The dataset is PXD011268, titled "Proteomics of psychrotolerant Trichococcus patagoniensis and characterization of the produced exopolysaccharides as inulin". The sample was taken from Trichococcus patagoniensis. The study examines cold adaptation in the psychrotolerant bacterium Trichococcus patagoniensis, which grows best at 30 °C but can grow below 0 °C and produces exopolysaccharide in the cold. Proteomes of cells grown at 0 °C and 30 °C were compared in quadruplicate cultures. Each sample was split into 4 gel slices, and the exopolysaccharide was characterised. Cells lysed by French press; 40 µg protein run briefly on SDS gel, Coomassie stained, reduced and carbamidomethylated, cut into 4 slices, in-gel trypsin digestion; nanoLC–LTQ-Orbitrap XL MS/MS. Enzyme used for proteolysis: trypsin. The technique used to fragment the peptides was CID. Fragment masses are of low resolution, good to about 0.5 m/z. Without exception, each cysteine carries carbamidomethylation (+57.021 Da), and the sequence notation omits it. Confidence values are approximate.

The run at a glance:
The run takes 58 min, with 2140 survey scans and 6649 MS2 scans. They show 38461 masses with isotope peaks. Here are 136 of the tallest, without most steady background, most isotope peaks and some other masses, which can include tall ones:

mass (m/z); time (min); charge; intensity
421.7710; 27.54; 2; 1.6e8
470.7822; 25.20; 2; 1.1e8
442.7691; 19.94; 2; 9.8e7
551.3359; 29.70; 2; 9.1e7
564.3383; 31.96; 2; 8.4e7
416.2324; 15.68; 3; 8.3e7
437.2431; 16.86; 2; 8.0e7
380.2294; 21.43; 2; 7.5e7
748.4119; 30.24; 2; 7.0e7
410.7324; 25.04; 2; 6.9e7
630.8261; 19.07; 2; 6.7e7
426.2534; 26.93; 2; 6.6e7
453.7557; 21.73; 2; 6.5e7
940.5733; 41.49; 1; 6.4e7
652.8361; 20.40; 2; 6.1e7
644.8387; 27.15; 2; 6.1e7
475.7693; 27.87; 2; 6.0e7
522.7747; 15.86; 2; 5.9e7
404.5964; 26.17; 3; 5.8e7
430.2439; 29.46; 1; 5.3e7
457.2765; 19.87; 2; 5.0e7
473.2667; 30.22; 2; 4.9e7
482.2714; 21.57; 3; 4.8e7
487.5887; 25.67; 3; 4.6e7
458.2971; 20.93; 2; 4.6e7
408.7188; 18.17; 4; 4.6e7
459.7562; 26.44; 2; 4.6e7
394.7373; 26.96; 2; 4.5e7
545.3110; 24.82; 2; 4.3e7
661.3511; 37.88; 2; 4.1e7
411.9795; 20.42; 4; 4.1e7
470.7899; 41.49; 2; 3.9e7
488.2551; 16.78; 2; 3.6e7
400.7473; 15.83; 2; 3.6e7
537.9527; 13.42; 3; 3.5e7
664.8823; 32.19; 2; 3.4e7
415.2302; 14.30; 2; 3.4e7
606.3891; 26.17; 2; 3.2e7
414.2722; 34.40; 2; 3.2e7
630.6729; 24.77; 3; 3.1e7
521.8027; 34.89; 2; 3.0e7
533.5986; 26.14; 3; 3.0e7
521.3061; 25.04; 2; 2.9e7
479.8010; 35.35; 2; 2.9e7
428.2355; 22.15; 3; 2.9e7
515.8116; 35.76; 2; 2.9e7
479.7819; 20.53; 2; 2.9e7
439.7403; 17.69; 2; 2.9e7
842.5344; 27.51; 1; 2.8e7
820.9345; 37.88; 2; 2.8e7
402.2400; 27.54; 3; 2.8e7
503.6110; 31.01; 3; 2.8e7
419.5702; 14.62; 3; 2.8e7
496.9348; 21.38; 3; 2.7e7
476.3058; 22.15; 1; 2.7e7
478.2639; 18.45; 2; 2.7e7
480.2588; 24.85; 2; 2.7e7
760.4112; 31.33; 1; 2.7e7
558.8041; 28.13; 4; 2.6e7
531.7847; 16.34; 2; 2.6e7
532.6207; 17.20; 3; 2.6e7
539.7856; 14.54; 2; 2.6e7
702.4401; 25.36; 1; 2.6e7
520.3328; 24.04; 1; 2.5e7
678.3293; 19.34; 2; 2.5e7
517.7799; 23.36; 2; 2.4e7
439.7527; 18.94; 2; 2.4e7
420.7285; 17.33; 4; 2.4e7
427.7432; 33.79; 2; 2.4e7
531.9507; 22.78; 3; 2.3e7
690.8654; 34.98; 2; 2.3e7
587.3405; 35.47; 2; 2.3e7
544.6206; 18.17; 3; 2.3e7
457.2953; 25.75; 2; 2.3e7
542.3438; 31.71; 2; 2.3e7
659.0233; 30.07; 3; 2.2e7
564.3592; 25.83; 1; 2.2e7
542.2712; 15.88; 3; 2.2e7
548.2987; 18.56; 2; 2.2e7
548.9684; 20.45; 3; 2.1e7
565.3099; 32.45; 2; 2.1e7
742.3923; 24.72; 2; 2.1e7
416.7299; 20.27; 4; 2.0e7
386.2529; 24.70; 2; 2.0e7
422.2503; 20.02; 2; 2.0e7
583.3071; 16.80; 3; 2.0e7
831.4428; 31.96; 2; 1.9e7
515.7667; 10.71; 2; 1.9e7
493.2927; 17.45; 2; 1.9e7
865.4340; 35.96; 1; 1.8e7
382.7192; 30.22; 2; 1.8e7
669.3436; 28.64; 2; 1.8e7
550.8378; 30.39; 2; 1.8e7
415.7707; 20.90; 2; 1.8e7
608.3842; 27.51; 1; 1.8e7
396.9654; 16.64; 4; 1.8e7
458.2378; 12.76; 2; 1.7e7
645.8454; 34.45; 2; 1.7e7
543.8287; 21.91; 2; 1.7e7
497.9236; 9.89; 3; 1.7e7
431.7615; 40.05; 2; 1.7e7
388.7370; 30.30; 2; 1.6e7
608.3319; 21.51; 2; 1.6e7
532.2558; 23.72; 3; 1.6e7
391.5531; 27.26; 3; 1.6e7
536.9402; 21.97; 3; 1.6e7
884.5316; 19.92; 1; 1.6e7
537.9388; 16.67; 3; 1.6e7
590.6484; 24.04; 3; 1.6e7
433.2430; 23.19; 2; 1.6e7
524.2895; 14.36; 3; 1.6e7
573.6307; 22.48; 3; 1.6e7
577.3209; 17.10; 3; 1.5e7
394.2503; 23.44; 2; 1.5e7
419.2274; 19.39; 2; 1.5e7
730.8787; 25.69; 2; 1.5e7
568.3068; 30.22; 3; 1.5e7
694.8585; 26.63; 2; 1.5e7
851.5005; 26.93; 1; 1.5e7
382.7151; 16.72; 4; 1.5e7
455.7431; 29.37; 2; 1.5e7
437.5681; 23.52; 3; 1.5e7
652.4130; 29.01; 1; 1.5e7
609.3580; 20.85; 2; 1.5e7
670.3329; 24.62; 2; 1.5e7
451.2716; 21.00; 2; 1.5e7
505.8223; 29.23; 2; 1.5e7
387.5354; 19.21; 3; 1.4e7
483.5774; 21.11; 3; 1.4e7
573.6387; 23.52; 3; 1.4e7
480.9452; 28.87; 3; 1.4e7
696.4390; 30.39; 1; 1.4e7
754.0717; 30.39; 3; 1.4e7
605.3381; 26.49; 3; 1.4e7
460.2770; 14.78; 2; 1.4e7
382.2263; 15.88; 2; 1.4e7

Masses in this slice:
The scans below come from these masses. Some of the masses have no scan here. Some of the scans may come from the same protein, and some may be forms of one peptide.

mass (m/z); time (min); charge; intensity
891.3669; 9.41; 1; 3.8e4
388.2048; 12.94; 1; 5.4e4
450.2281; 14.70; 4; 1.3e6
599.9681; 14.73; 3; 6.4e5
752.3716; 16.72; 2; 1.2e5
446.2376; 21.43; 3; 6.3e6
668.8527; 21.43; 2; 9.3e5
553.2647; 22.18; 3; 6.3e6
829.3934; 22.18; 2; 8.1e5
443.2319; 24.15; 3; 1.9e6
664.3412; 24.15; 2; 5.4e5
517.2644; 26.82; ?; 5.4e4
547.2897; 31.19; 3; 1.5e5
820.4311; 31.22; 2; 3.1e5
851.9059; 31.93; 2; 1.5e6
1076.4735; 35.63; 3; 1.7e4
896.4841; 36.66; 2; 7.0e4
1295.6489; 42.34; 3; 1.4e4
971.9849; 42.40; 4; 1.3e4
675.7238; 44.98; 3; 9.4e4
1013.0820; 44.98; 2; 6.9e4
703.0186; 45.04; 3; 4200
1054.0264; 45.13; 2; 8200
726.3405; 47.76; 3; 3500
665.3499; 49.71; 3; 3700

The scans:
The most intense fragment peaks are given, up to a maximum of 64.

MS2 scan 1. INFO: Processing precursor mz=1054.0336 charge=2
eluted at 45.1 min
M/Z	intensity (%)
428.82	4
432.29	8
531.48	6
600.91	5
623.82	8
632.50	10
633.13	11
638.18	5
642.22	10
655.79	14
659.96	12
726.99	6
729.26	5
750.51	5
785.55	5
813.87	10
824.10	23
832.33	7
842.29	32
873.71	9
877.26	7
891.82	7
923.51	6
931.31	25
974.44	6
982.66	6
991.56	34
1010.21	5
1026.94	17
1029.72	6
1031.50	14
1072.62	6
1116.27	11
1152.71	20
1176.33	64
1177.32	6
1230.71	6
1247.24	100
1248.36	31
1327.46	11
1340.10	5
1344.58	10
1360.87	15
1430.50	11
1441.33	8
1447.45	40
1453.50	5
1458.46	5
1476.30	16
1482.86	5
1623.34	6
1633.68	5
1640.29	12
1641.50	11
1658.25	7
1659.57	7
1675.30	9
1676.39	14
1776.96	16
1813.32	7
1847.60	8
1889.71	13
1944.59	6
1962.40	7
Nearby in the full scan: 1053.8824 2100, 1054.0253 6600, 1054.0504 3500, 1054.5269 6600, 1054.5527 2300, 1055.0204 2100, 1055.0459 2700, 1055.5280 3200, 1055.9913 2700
Peak labels:
ion	m/z
y4	432.29
y8	877.26
y9 +N	991.56
y10^2 +A	531.48
y11 +N	1176.33
y12 +A	1247.24
y14 +SI	1447.45
y15 +W	1633.68
y16^2 +L	873.71
y19^2 +GDT	1010.21
b6	659.96
b9 +SIA	931.31
b11 +NA	1116.27
b13 +NN	1344.58
b16 +MTV	1675.30
y9-NH3	974.44
y14-NH3	1430.50
b6-H2O	642.22
b7-H2O	729.26
b8-H2O	842.29
b13-NH3	1327.46
b14-NH3	1458.46
a8	832.33
y11 M+1	1177.32
y12 M+1	1248.36
Peptide: SGDTLWSIANANNMTVTALK [near certain]

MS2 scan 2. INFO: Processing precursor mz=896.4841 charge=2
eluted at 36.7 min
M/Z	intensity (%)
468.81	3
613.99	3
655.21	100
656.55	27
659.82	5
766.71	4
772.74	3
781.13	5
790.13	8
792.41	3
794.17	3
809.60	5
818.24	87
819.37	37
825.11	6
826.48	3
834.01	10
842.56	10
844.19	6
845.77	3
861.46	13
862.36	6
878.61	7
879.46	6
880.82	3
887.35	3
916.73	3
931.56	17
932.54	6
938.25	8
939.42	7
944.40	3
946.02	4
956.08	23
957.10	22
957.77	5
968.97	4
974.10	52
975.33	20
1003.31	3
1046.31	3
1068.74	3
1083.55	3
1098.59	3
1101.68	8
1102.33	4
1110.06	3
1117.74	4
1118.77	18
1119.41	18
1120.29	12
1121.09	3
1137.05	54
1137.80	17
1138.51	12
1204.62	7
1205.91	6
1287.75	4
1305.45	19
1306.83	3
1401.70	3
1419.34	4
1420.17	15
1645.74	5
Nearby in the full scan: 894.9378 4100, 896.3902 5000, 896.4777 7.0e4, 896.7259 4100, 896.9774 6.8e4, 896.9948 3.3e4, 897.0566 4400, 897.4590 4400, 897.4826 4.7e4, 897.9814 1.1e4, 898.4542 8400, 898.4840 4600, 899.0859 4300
Peak labels:
ion	m/z
y6	655.21
y7 +Y	818.24
y8 +I	931.56
y11 +SDA	1204.62
y12 +T	1305.45
y16^2	845.77
b8	790.13
b9 +A	861.46
b10 +I	974.10
b11 +Y	1137.05
b14 +PGQ	1419.34
b16 +IL	1645.74
b9-NH3	844.19
b10-H2O	956.08
b11-H2O	1119.41
precursor-H2O^2	887.35
y7 M+1	819.37
b9 M+1	862.36
y8 M+1	932.54
Peptide: TANSLTSDAIYPGQILK [near certain]

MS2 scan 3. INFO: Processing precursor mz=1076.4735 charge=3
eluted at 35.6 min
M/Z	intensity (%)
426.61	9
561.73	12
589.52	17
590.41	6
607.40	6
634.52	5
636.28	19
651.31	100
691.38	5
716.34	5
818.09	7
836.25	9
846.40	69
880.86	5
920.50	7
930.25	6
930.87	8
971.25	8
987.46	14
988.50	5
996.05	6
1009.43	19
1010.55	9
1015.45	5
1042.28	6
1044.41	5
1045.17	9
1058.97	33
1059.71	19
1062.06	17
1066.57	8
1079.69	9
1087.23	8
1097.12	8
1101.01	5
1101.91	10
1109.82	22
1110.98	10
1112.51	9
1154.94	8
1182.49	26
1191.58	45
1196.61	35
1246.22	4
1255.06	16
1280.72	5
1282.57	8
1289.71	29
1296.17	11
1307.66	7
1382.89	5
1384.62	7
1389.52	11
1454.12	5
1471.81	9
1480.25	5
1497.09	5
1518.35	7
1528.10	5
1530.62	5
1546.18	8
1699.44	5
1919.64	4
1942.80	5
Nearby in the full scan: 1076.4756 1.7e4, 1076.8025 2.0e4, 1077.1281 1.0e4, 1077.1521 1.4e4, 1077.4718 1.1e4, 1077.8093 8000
Peak labels:
ion	m/z
y5	636.28
y7 +PI	846.40
y8 +Y	1009.43
y12	1471.81
y16^2	930.87
y21^2	1196.61
y22^2 +V	1246.22
y23^2 +S	1289.71
b8	836.25
b19^2	971.25
b21^2 +NY	1109.82
b22^2 +Y	1191.58
b26^2	1389.52
b21-H2O^2	1101.01
b22-H2O^2	1182.49
y8 M+1	1010.55
Peptide: GNYEGESVNM(+15.99)GTLEDSGGQNYYPINAEFR [very likely]

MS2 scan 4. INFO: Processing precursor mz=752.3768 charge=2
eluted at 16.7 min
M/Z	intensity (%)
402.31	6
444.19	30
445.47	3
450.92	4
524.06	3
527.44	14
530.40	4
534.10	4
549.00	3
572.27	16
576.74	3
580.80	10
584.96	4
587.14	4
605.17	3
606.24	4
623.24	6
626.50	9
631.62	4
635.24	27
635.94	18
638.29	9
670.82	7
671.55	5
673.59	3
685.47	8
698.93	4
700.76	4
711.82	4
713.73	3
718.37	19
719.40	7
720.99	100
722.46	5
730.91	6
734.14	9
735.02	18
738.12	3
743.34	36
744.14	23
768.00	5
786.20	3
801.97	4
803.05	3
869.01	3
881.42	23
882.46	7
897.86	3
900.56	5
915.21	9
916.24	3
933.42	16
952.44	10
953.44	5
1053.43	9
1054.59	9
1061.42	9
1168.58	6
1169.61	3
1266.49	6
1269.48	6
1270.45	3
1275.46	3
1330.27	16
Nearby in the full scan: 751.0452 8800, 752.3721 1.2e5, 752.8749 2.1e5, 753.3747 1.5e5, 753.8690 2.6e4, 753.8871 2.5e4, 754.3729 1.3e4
Peak labels:
ion	m/z
y3 +LNR	402.31
y4 +K	530.40
y6 +ST	718.37
y7 +Y	881.42
y8 +A	952.44
y9 +T	1053.43
y9^2	527.44
y10 +D	1168.58
y11 +T	1269.48
y11^2	635.24
y12^2 +A	670.82
b6	623.24
b7 +Y	786.20
y11-H2O^2	626.50
b5-H2O	534.10
b6-H2O	605.17
a5	524.06
precursor-H2O^2	743.34
y6 M+1	719.40
y7 M+1	882.46
y8 M+1	953.44
y10 M+1	1169.61
y11 M+1	1270.45
Peptide: YATDTAYSTKLNR [near certain]

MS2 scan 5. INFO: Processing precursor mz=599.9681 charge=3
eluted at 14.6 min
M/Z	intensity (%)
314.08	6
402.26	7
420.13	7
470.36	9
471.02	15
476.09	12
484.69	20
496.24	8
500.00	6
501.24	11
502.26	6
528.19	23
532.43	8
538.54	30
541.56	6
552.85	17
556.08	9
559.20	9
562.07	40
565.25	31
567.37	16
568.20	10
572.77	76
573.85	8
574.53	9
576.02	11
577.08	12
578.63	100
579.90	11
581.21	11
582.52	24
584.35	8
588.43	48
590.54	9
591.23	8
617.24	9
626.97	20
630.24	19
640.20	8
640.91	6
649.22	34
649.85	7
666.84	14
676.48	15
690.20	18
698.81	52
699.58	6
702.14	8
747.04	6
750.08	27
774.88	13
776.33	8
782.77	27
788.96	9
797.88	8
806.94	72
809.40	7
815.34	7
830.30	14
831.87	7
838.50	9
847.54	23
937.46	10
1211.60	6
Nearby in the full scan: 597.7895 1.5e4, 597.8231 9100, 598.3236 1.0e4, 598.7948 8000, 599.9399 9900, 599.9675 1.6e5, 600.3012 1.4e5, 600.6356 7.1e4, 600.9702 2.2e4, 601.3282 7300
Peak labels:
ion	m/z
y4	402.26
y5 +V	501.24
y6 +E	630.24
y8 +SL	830.30
y11^2 +RHE	626.97
y12^2 +V	676.48
y13^2 +M(+15.99)	750.08
y14^2 +N	806.94
y14^3	538.54
y15^3 +A	562.07
b6	702.14
b7^2 +H	420.13
b8^2 +E	484.69
b11^2 +SLE	649.22
b12^2 +V	698.81
b14^2 +PA	782.77
y14-H2O^2	797.88
b10-H2O^2	576.02
b9^2 or b5-H2O	528.19
Peptide: NANM(+15.99)VRHESLEVPASK [near certain]

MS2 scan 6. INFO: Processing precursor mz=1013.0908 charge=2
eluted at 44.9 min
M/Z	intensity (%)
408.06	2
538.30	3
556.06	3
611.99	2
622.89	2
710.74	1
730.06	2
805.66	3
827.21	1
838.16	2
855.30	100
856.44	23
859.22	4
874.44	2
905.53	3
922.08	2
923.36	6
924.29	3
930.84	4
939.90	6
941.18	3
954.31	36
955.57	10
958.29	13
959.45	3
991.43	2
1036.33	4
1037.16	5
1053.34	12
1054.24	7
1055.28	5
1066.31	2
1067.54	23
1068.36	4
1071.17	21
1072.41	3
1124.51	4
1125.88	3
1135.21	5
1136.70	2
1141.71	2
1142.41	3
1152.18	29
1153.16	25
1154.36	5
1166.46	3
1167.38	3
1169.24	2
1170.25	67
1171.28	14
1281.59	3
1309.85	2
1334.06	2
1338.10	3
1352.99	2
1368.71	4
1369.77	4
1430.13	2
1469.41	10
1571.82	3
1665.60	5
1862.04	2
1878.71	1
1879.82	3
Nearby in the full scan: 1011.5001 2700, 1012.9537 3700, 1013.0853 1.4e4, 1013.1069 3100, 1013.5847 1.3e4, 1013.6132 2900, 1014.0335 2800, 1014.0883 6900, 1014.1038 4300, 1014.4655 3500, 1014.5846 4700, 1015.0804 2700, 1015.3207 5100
Peak labels:
ion	m/z
y8	855.30
y9 +V	954.31
y10 +I	1067.54
y11 +V	1166.46
y12 +D	1281.59
y13 +S	1368.71
y14 +T	1469.41
b8	859.22
b9 +V	958.29
b10 +I	1071.17
b11 +V	1170.25
b9-NH3	941.18
b10-H2O	1053.34
b11-H2O	1152.18
a11	1142.41
y8 M+1	856.44
b9 M+1	959.45
y10 M+1	1068.36
b11-H2O M+1	1153.16
y11 M+1	1167.38
b11 M+1	1171.28
y13 M+1	1369.77
Peptide: TLNNLTSDVIVPGQVLTLK [near certain]

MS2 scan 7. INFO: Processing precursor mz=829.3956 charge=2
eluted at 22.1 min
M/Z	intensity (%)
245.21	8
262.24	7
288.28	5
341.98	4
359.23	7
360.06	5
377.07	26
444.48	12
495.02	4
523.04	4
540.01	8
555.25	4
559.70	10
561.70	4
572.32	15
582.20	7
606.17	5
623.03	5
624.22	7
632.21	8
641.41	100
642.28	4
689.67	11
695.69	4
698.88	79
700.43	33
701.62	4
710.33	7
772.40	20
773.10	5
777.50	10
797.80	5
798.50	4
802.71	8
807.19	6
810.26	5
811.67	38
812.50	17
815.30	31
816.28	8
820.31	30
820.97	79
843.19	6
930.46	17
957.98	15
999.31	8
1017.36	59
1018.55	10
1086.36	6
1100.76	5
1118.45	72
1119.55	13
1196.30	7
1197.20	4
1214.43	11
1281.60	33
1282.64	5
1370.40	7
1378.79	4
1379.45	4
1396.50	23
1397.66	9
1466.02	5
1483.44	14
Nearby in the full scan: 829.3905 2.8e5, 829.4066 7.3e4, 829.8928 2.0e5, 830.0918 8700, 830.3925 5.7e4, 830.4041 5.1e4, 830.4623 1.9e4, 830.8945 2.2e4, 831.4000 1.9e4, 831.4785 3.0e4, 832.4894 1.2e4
Peak labels:
ion	m/z
y2 +IR	288.28
y4 +GV	444.48
y5 +Q	572.32
y6 +K	700.43
y7 +D	815.30
y8 +D	930.46
y9 +S	1017.36
y10 +T	1118.45
y10^2	559.70
y11 +Y	1281.60
y12 +D	1396.50
y12^2	698.88
y13^2 +F	772.40
b2 +NF	262.24
b3 +D	377.07
b4 +Y	540.01
b7 +TSD	843.19
b9 +DK	1086.36
b10 +Q	1214.43
b12 +GV	1370.40
b13 +I	1483.44
y5-NH3	555.25
y7-NH3	798.50
y9-H2O	999.31
y12-NH3	1379.45
y12-H2O^2	689.67
b2-NH3	245.21
b3-H2O	359.23
b4-NH3	523.04
b5-H2O	623.03
b5-NH3	624.22
b6-H2O	710.33
b10-H2O	1196.30
y11^2 or b5	641.41
precursor-H2O^2	820.31
y6 M+1	701.62
y7 M+1	816.28
y9 M+1	1018.55
y10 M+1	1119.55
b10-H2O M+1	1197.20
y11 M+1	1282.64
y12 M+1	1397.66
Peptide: NFDYTSDDKQGVIR [near certain]

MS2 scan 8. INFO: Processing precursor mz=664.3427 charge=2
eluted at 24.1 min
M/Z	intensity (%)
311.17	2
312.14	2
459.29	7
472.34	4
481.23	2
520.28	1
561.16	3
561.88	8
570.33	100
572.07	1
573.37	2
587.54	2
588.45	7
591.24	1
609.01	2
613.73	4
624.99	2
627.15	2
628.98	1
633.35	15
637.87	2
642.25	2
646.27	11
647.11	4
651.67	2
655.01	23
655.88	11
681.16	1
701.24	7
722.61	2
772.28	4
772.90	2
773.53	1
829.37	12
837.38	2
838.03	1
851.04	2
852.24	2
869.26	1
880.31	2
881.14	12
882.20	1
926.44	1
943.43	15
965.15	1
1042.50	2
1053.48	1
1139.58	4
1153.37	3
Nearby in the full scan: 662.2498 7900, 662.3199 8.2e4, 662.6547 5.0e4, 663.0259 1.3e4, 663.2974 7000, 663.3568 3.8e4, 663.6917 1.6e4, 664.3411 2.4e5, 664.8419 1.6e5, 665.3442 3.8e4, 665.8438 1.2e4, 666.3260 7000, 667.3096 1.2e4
Peak labels:
ion	m/z
y3 +FHR	459.29
y4 +E	588.45
y5 +L	701.24
y6 +A	772.28
y7 +G	829.37
y8 +N	943.43
y8^2	472.34
y9 +V	1042.50
y10 +P	1139.58
y10^2	570.33
y11^2 +S	613.73
b11	1153.37
b9-NH3	852.24
precursor-H2O^2	655.01
Peptide: TSPVNGALEFHR [near certain]

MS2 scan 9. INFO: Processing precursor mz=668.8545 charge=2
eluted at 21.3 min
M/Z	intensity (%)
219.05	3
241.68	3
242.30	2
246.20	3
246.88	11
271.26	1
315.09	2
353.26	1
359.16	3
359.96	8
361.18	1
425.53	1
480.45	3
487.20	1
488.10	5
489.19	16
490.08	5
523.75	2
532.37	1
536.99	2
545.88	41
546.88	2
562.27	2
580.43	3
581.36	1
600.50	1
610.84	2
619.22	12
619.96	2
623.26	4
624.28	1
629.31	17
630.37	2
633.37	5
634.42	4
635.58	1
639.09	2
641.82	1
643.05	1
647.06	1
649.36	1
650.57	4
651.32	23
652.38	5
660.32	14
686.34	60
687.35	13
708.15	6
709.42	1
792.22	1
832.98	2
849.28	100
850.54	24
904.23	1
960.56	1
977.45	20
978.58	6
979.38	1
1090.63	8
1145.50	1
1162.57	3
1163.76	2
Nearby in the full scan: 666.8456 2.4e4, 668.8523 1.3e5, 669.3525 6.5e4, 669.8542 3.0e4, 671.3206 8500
Peak labels:
ion	m/z
y5	629.31
y5^2	315.09
y6 +G	686.34
y7 +Y	849.28
y8 +K	977.45
y8^2	489.19
y9 +L	1090.63
y9^2	545.88
y10^2 +F	619.22
b2 +VF	246.88
b3 +L	359.96
b4 +K	488.10
b5 +Y	651.32
b6 +G	708.15
b10	1162.57
b5-H2O	633.37
a2	219.05
a5	623.26
y5 M+1	630.37
b5 M+1	652.38
y6 M+1	687.35
y8 M+1	978.58
b10 M+1	1163.76
Peptide: VFLKYGPNNER [near certain]

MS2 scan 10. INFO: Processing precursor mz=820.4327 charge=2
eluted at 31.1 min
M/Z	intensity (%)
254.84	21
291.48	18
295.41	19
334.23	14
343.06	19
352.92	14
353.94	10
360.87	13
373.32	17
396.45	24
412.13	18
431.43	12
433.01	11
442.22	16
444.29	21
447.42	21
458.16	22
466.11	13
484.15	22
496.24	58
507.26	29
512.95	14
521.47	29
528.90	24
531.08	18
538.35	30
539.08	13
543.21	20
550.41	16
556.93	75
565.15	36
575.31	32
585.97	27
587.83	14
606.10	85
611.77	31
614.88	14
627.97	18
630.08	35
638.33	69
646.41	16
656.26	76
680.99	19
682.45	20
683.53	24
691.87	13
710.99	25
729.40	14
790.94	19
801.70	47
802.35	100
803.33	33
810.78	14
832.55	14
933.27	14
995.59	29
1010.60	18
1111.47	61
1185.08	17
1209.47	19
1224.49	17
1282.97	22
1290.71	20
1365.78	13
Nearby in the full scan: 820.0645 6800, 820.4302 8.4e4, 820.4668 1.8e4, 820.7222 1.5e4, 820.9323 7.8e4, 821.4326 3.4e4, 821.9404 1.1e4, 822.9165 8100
Peak labels:
ion	m/z
y10	1111.47
y11 +L	1224.49
b5	528.90
b6 +T	630.08
b9 +SDT	933.27
b11 +IY	1209.47
Peptide: SLNTLTSDTIYVGQK [very likely]

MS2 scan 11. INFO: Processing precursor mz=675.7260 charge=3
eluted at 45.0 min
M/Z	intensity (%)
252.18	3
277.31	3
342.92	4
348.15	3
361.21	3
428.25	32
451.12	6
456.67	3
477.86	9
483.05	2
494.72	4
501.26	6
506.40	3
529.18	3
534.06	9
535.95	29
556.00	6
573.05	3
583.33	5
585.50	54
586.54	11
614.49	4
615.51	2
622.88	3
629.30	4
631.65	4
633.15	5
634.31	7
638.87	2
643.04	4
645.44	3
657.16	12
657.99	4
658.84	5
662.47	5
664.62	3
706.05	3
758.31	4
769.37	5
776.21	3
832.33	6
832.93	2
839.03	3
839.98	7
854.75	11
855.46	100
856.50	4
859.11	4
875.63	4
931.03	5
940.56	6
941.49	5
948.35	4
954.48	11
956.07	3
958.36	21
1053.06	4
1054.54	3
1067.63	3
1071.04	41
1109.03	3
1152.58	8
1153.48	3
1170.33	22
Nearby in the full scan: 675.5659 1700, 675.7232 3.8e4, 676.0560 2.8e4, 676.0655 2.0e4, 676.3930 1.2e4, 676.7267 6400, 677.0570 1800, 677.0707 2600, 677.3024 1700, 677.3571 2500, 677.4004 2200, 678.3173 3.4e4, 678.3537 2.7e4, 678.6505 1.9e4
The same neutral mass as scan 6, at another charge and at about the same time. The peaks in common include scan 6's b9, b11, y8, y9 and y10.
Peak labels:
ion	m/z
y3 +TLK	361.21
y7	758.31
y8 +P	855.46
y8^2	428.25
y9 +V	954.48
y9^2	477.86
y10 +I	1067.63
y10^2	534.06
b6	657.16
b9 +SDV	958.36
b10^2 +I	535.95
b11 +V	1170.33
b11^2	585.50
b11-H2O	1152.58
b6 M+1	657.99
y8 M+1	856.50
Peptide: TLNNLTSDVIVPGQVLTLK [near certain]

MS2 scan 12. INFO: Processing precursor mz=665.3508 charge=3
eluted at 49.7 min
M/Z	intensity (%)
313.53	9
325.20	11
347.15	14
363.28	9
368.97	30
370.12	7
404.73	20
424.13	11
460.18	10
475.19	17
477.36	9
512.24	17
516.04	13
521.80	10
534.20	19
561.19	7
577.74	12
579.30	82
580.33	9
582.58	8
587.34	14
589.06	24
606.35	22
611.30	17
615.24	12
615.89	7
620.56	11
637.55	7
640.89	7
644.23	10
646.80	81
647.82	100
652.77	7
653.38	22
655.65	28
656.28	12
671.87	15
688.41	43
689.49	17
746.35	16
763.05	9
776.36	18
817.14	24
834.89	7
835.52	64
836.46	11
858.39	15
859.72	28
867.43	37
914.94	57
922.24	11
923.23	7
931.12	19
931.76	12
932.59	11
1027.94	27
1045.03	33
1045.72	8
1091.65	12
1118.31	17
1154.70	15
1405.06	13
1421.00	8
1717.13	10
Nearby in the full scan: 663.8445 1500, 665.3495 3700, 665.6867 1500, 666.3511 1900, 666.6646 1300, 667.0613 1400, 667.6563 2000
Peak labels:
ion	m/z
y3 +SLK	347.15
y4 +Q	475.19
y6 +VN	688.41
y7 +F	835.52
b4	516.04
b7 +LST	817.14
b10^2 +DII	579.30
b11^2 +F	653.38
b15^2	867.43
b11-H2O^2	644.23
b15-H2O^2	858.39
b16-H2O^2	914.94
y5 or y10^2	589.06
y6 M+1	689.49
y7 M+1	836.46
Peptide: TWNNLSTDIIFVNQSLK picked at isotope +1 [near certain]

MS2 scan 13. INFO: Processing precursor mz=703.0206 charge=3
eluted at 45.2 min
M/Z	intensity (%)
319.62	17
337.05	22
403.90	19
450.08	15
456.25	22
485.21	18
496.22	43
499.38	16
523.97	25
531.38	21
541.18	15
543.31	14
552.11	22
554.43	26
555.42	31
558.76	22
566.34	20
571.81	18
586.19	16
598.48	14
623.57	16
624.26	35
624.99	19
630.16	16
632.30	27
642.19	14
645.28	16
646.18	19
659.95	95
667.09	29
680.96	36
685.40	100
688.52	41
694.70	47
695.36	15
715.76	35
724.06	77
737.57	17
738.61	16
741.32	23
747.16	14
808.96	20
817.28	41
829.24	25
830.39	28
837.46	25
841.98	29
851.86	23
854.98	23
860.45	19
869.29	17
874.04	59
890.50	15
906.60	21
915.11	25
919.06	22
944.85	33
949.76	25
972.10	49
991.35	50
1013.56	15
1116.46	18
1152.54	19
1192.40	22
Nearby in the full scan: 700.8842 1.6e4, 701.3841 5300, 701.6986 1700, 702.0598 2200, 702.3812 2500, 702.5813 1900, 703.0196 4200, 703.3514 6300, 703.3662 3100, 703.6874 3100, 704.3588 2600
The same neutral mass as scan 1, at another charge and at about the same time. Shared peaks include that scan's b6, b11, y9 and y16^2.
Peak labels:
ion	m/z
y6	632.30
y9 +NNM	991.35
y9^2	496.22
y12^2 +ANA	624.26
y13^2 +I	680.96
y14^2 +S	724.06
y15^2 +W	817.28
y16^2 +L	874.04
b6	659.95
b7 +S	747.16
b11	1116.46
b11^2	558.76
b6-H2O	642.19
b19-H2O^2	972.10
b8 or y8-NH3	860.45
Peptide: SGDTLWSIANANNMTVTALK [very likely]

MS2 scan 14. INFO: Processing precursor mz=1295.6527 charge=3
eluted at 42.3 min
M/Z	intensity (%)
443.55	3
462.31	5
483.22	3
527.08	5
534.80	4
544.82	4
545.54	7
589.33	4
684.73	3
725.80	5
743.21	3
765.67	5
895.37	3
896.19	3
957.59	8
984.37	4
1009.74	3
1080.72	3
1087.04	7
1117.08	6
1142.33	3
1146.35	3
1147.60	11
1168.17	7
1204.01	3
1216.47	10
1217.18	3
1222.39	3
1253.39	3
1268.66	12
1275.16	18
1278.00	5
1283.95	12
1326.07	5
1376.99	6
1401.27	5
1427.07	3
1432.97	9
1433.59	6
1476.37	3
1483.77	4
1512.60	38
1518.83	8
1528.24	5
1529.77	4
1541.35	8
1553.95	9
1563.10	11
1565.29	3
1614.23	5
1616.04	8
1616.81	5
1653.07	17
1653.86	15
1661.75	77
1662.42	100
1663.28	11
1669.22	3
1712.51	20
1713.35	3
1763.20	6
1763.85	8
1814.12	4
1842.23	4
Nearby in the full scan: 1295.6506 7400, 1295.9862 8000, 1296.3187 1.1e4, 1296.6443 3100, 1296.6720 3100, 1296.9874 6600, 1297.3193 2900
Peak labels:
ion	m/z
y14	1529.77
y21^2	1117.08
y28^2	1432.97
y29^2 +T	1483.77
y30^2 +G	1512.60
y31^2 +T	1563.10
y33^2 +PT	1661.75
y34^2 +T	1712.51
y35^2 +T	1763.20
y37^2 +GT	1842.23
b5	462.31
y11-NH3	1216.47
y31-H2O^2	1553.95
y33-H2O^2	1653.07
Peptide: TTGTTTPTTGTNTGTTGTTITGAFIKPASGYISSPFGYR [very likely]

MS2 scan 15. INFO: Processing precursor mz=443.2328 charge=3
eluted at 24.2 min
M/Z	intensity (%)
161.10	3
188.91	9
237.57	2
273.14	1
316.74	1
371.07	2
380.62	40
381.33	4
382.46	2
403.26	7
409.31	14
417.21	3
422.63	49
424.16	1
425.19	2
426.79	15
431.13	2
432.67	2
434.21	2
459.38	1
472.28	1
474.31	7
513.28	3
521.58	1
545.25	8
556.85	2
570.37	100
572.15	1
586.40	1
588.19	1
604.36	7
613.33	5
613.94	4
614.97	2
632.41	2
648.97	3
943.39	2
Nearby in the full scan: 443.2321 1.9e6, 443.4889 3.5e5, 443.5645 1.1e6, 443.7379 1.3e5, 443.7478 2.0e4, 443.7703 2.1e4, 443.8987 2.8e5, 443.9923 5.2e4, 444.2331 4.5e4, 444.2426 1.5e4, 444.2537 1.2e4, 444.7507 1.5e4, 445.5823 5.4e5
The same neutral mass as scan 8, in a different charge state and at about the same time. The peaks in common include scan 8's y8, y10^2 and y11^2.
Peak labels:
ion	m/z
y8	943.39
y10^2 +PV	570.37
y10^3	380.62
y11^2 +S	613.94
b2 +TS	188.91
a2	161.10
Peptide: TSPVNGALEFHR [near certain]

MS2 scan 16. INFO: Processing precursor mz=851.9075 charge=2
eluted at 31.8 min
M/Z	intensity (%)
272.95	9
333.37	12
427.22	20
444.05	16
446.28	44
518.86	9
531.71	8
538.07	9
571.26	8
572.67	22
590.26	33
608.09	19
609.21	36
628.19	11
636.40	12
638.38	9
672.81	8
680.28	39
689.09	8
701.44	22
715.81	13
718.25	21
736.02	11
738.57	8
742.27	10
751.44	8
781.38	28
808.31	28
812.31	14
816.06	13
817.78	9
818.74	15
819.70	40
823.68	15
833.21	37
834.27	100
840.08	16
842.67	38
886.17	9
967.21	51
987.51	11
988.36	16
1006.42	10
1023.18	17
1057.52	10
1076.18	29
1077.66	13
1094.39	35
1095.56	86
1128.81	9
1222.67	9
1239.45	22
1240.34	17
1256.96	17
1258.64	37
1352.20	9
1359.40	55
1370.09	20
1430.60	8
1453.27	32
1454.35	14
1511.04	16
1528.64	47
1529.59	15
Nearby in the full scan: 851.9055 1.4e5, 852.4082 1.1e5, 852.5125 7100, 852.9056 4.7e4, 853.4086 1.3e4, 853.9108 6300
Peak labels:
ion	m/z
y4	446.28
y5 +Y	609.21
y6 +A	680.28
y7 +T	781.38
y9 +DA	967.21
y10 +Q	1095.56
y11 +Y	1258.64
y12 +T	1359.40
y13 +A	1430.60
y13^2	715.81
y14^2 +A	751.44
y15^2 +N	808.31
b3 +SNA	272.95
b6 +ATY	608.09
b7 +Q	736.02
b10 +DAT	1023.18
b11 +A	1094.39
b15	1528.64
b6-H2O	590.26
b7-H2O	718.25
b8-H2O	833.21
b10-NH3	1006.42
b12-H2O	1239.45
b5-H2O or y8^2	427.22
precursor-H2O^2	842.67
b12-H2O M+1	1240.34
b15 M+1	1529.59
Peptide: SNAATYQDATAYLTGR [near certain]

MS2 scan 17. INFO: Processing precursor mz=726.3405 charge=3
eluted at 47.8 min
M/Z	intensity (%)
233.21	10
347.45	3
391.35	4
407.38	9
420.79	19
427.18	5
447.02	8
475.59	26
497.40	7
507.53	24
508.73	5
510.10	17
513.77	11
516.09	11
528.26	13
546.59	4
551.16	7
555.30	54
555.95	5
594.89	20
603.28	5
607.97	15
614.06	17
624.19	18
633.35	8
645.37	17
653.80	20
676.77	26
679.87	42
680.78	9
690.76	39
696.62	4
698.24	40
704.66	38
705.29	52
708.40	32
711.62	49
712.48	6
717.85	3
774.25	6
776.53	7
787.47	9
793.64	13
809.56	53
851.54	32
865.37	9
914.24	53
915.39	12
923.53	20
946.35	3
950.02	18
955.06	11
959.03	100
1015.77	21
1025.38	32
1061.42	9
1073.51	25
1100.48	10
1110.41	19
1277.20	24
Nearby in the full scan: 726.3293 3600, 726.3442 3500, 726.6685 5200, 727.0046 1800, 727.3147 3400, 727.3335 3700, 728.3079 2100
Peak labels: no ion series assigned
Peptide: no confident match

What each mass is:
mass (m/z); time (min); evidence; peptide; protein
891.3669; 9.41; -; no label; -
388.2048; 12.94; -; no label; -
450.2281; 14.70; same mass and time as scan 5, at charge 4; NANM(+15.99)VRHESLEVPASK; rpsH
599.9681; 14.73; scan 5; NANM(+15.99)VRHESLEVPASK; rpsH
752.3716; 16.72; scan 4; YATDTAYSTKLNR; Peptidoglycan hydrolase (A0A2T5IKN3)
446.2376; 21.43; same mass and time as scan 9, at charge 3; VFLKYGPNNER; rpsH
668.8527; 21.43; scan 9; VFLKYGPNNER; rpsH
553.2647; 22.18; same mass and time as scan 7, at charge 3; NFDYTSDDKQGVIR; rpsH
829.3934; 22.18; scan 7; NFDYTSDDKQGVIR; rpsH
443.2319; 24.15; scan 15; TSPVNGALEFHR; Peptidoglycan hydrolase (A0A2T5IKN3)
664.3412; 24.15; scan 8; TSPVNGALEFHR; Peptidoglycan hydrolase (A0A2T5IKN3)
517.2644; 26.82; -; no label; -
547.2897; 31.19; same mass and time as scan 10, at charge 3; SLNTLTSDTIYVGQK; Peptidoglycan hydrolase (A0A2T5IKN3)
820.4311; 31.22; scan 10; SLNTLTSDTIYVGQK; Peptidoglycan hydrolase (A0A2T5IKN3)
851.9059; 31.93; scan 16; SNAATYQDATAYLTGR; Peptidoglycan hydrolase (A0A2T5IKN3)
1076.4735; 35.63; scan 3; GNYEGESVNM(+15.99)GTLEDSGGQNYYPINAEFR; Peptidoglycan hydrolase (A0A2T5IKN3)
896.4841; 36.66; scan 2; TANSLTSDAIYPGQILK; Peptidoglycan hydrolase (A0A2T5IKN3)
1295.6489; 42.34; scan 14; TTGTTTPTTGTNTGTTGTTITGAFIKPASGYISSPFGYR; Peptidoglycan hydrolase (A0A2T5IKN3)
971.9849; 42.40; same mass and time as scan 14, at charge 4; TTGTTTPTTGTNTGTTGTTITGAFIKPASGYISSPFGYR; Peptidoglycan hydrolase (A0A2T5IKN3)
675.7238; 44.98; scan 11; TLNNLTSDVIVPGQVLTLK; Peptidoglycan hydrolase (A0A2T5IKN3)
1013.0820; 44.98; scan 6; TLNNLTSDVIVPGQVLTLK; Peptidoglycan hydrolase (A0A2T5IKN3)
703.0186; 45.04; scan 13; SGDTLWSIANANNMTVTALK; Peptidoglycan hydrolase (A0A2T5IKN3)
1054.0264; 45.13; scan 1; SGDTLWSIANANNMTVTALK; Peptidoglycan hydrolase (A0A2T5IKN3)
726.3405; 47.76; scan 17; no label; -
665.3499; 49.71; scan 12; TWNNLSTDIIFVNQSLK picked at isotope +1; Peptidoglycan hydrolase (A0A2T5IKN3)

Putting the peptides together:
- Scans 1, 2, 3, 4, 6, 8, 10, 11, 12, 13, 14, 15 and 16: 10 peptides of Peptidoglycan hydrolase (C8U37_109147, A0A2T5IKN3). These scans cover residues 122-150, 183-211, 399-413, 447-534, 814-832 and 954-970 of its 1036 residues.
- Scans 5, 7 and 9: 3 peptides of Small ribosomal subunit protein uS8 (rpsH, A0A2T5IPA9). These scans cover residues 16-31 and 48-72 of its 132 residues.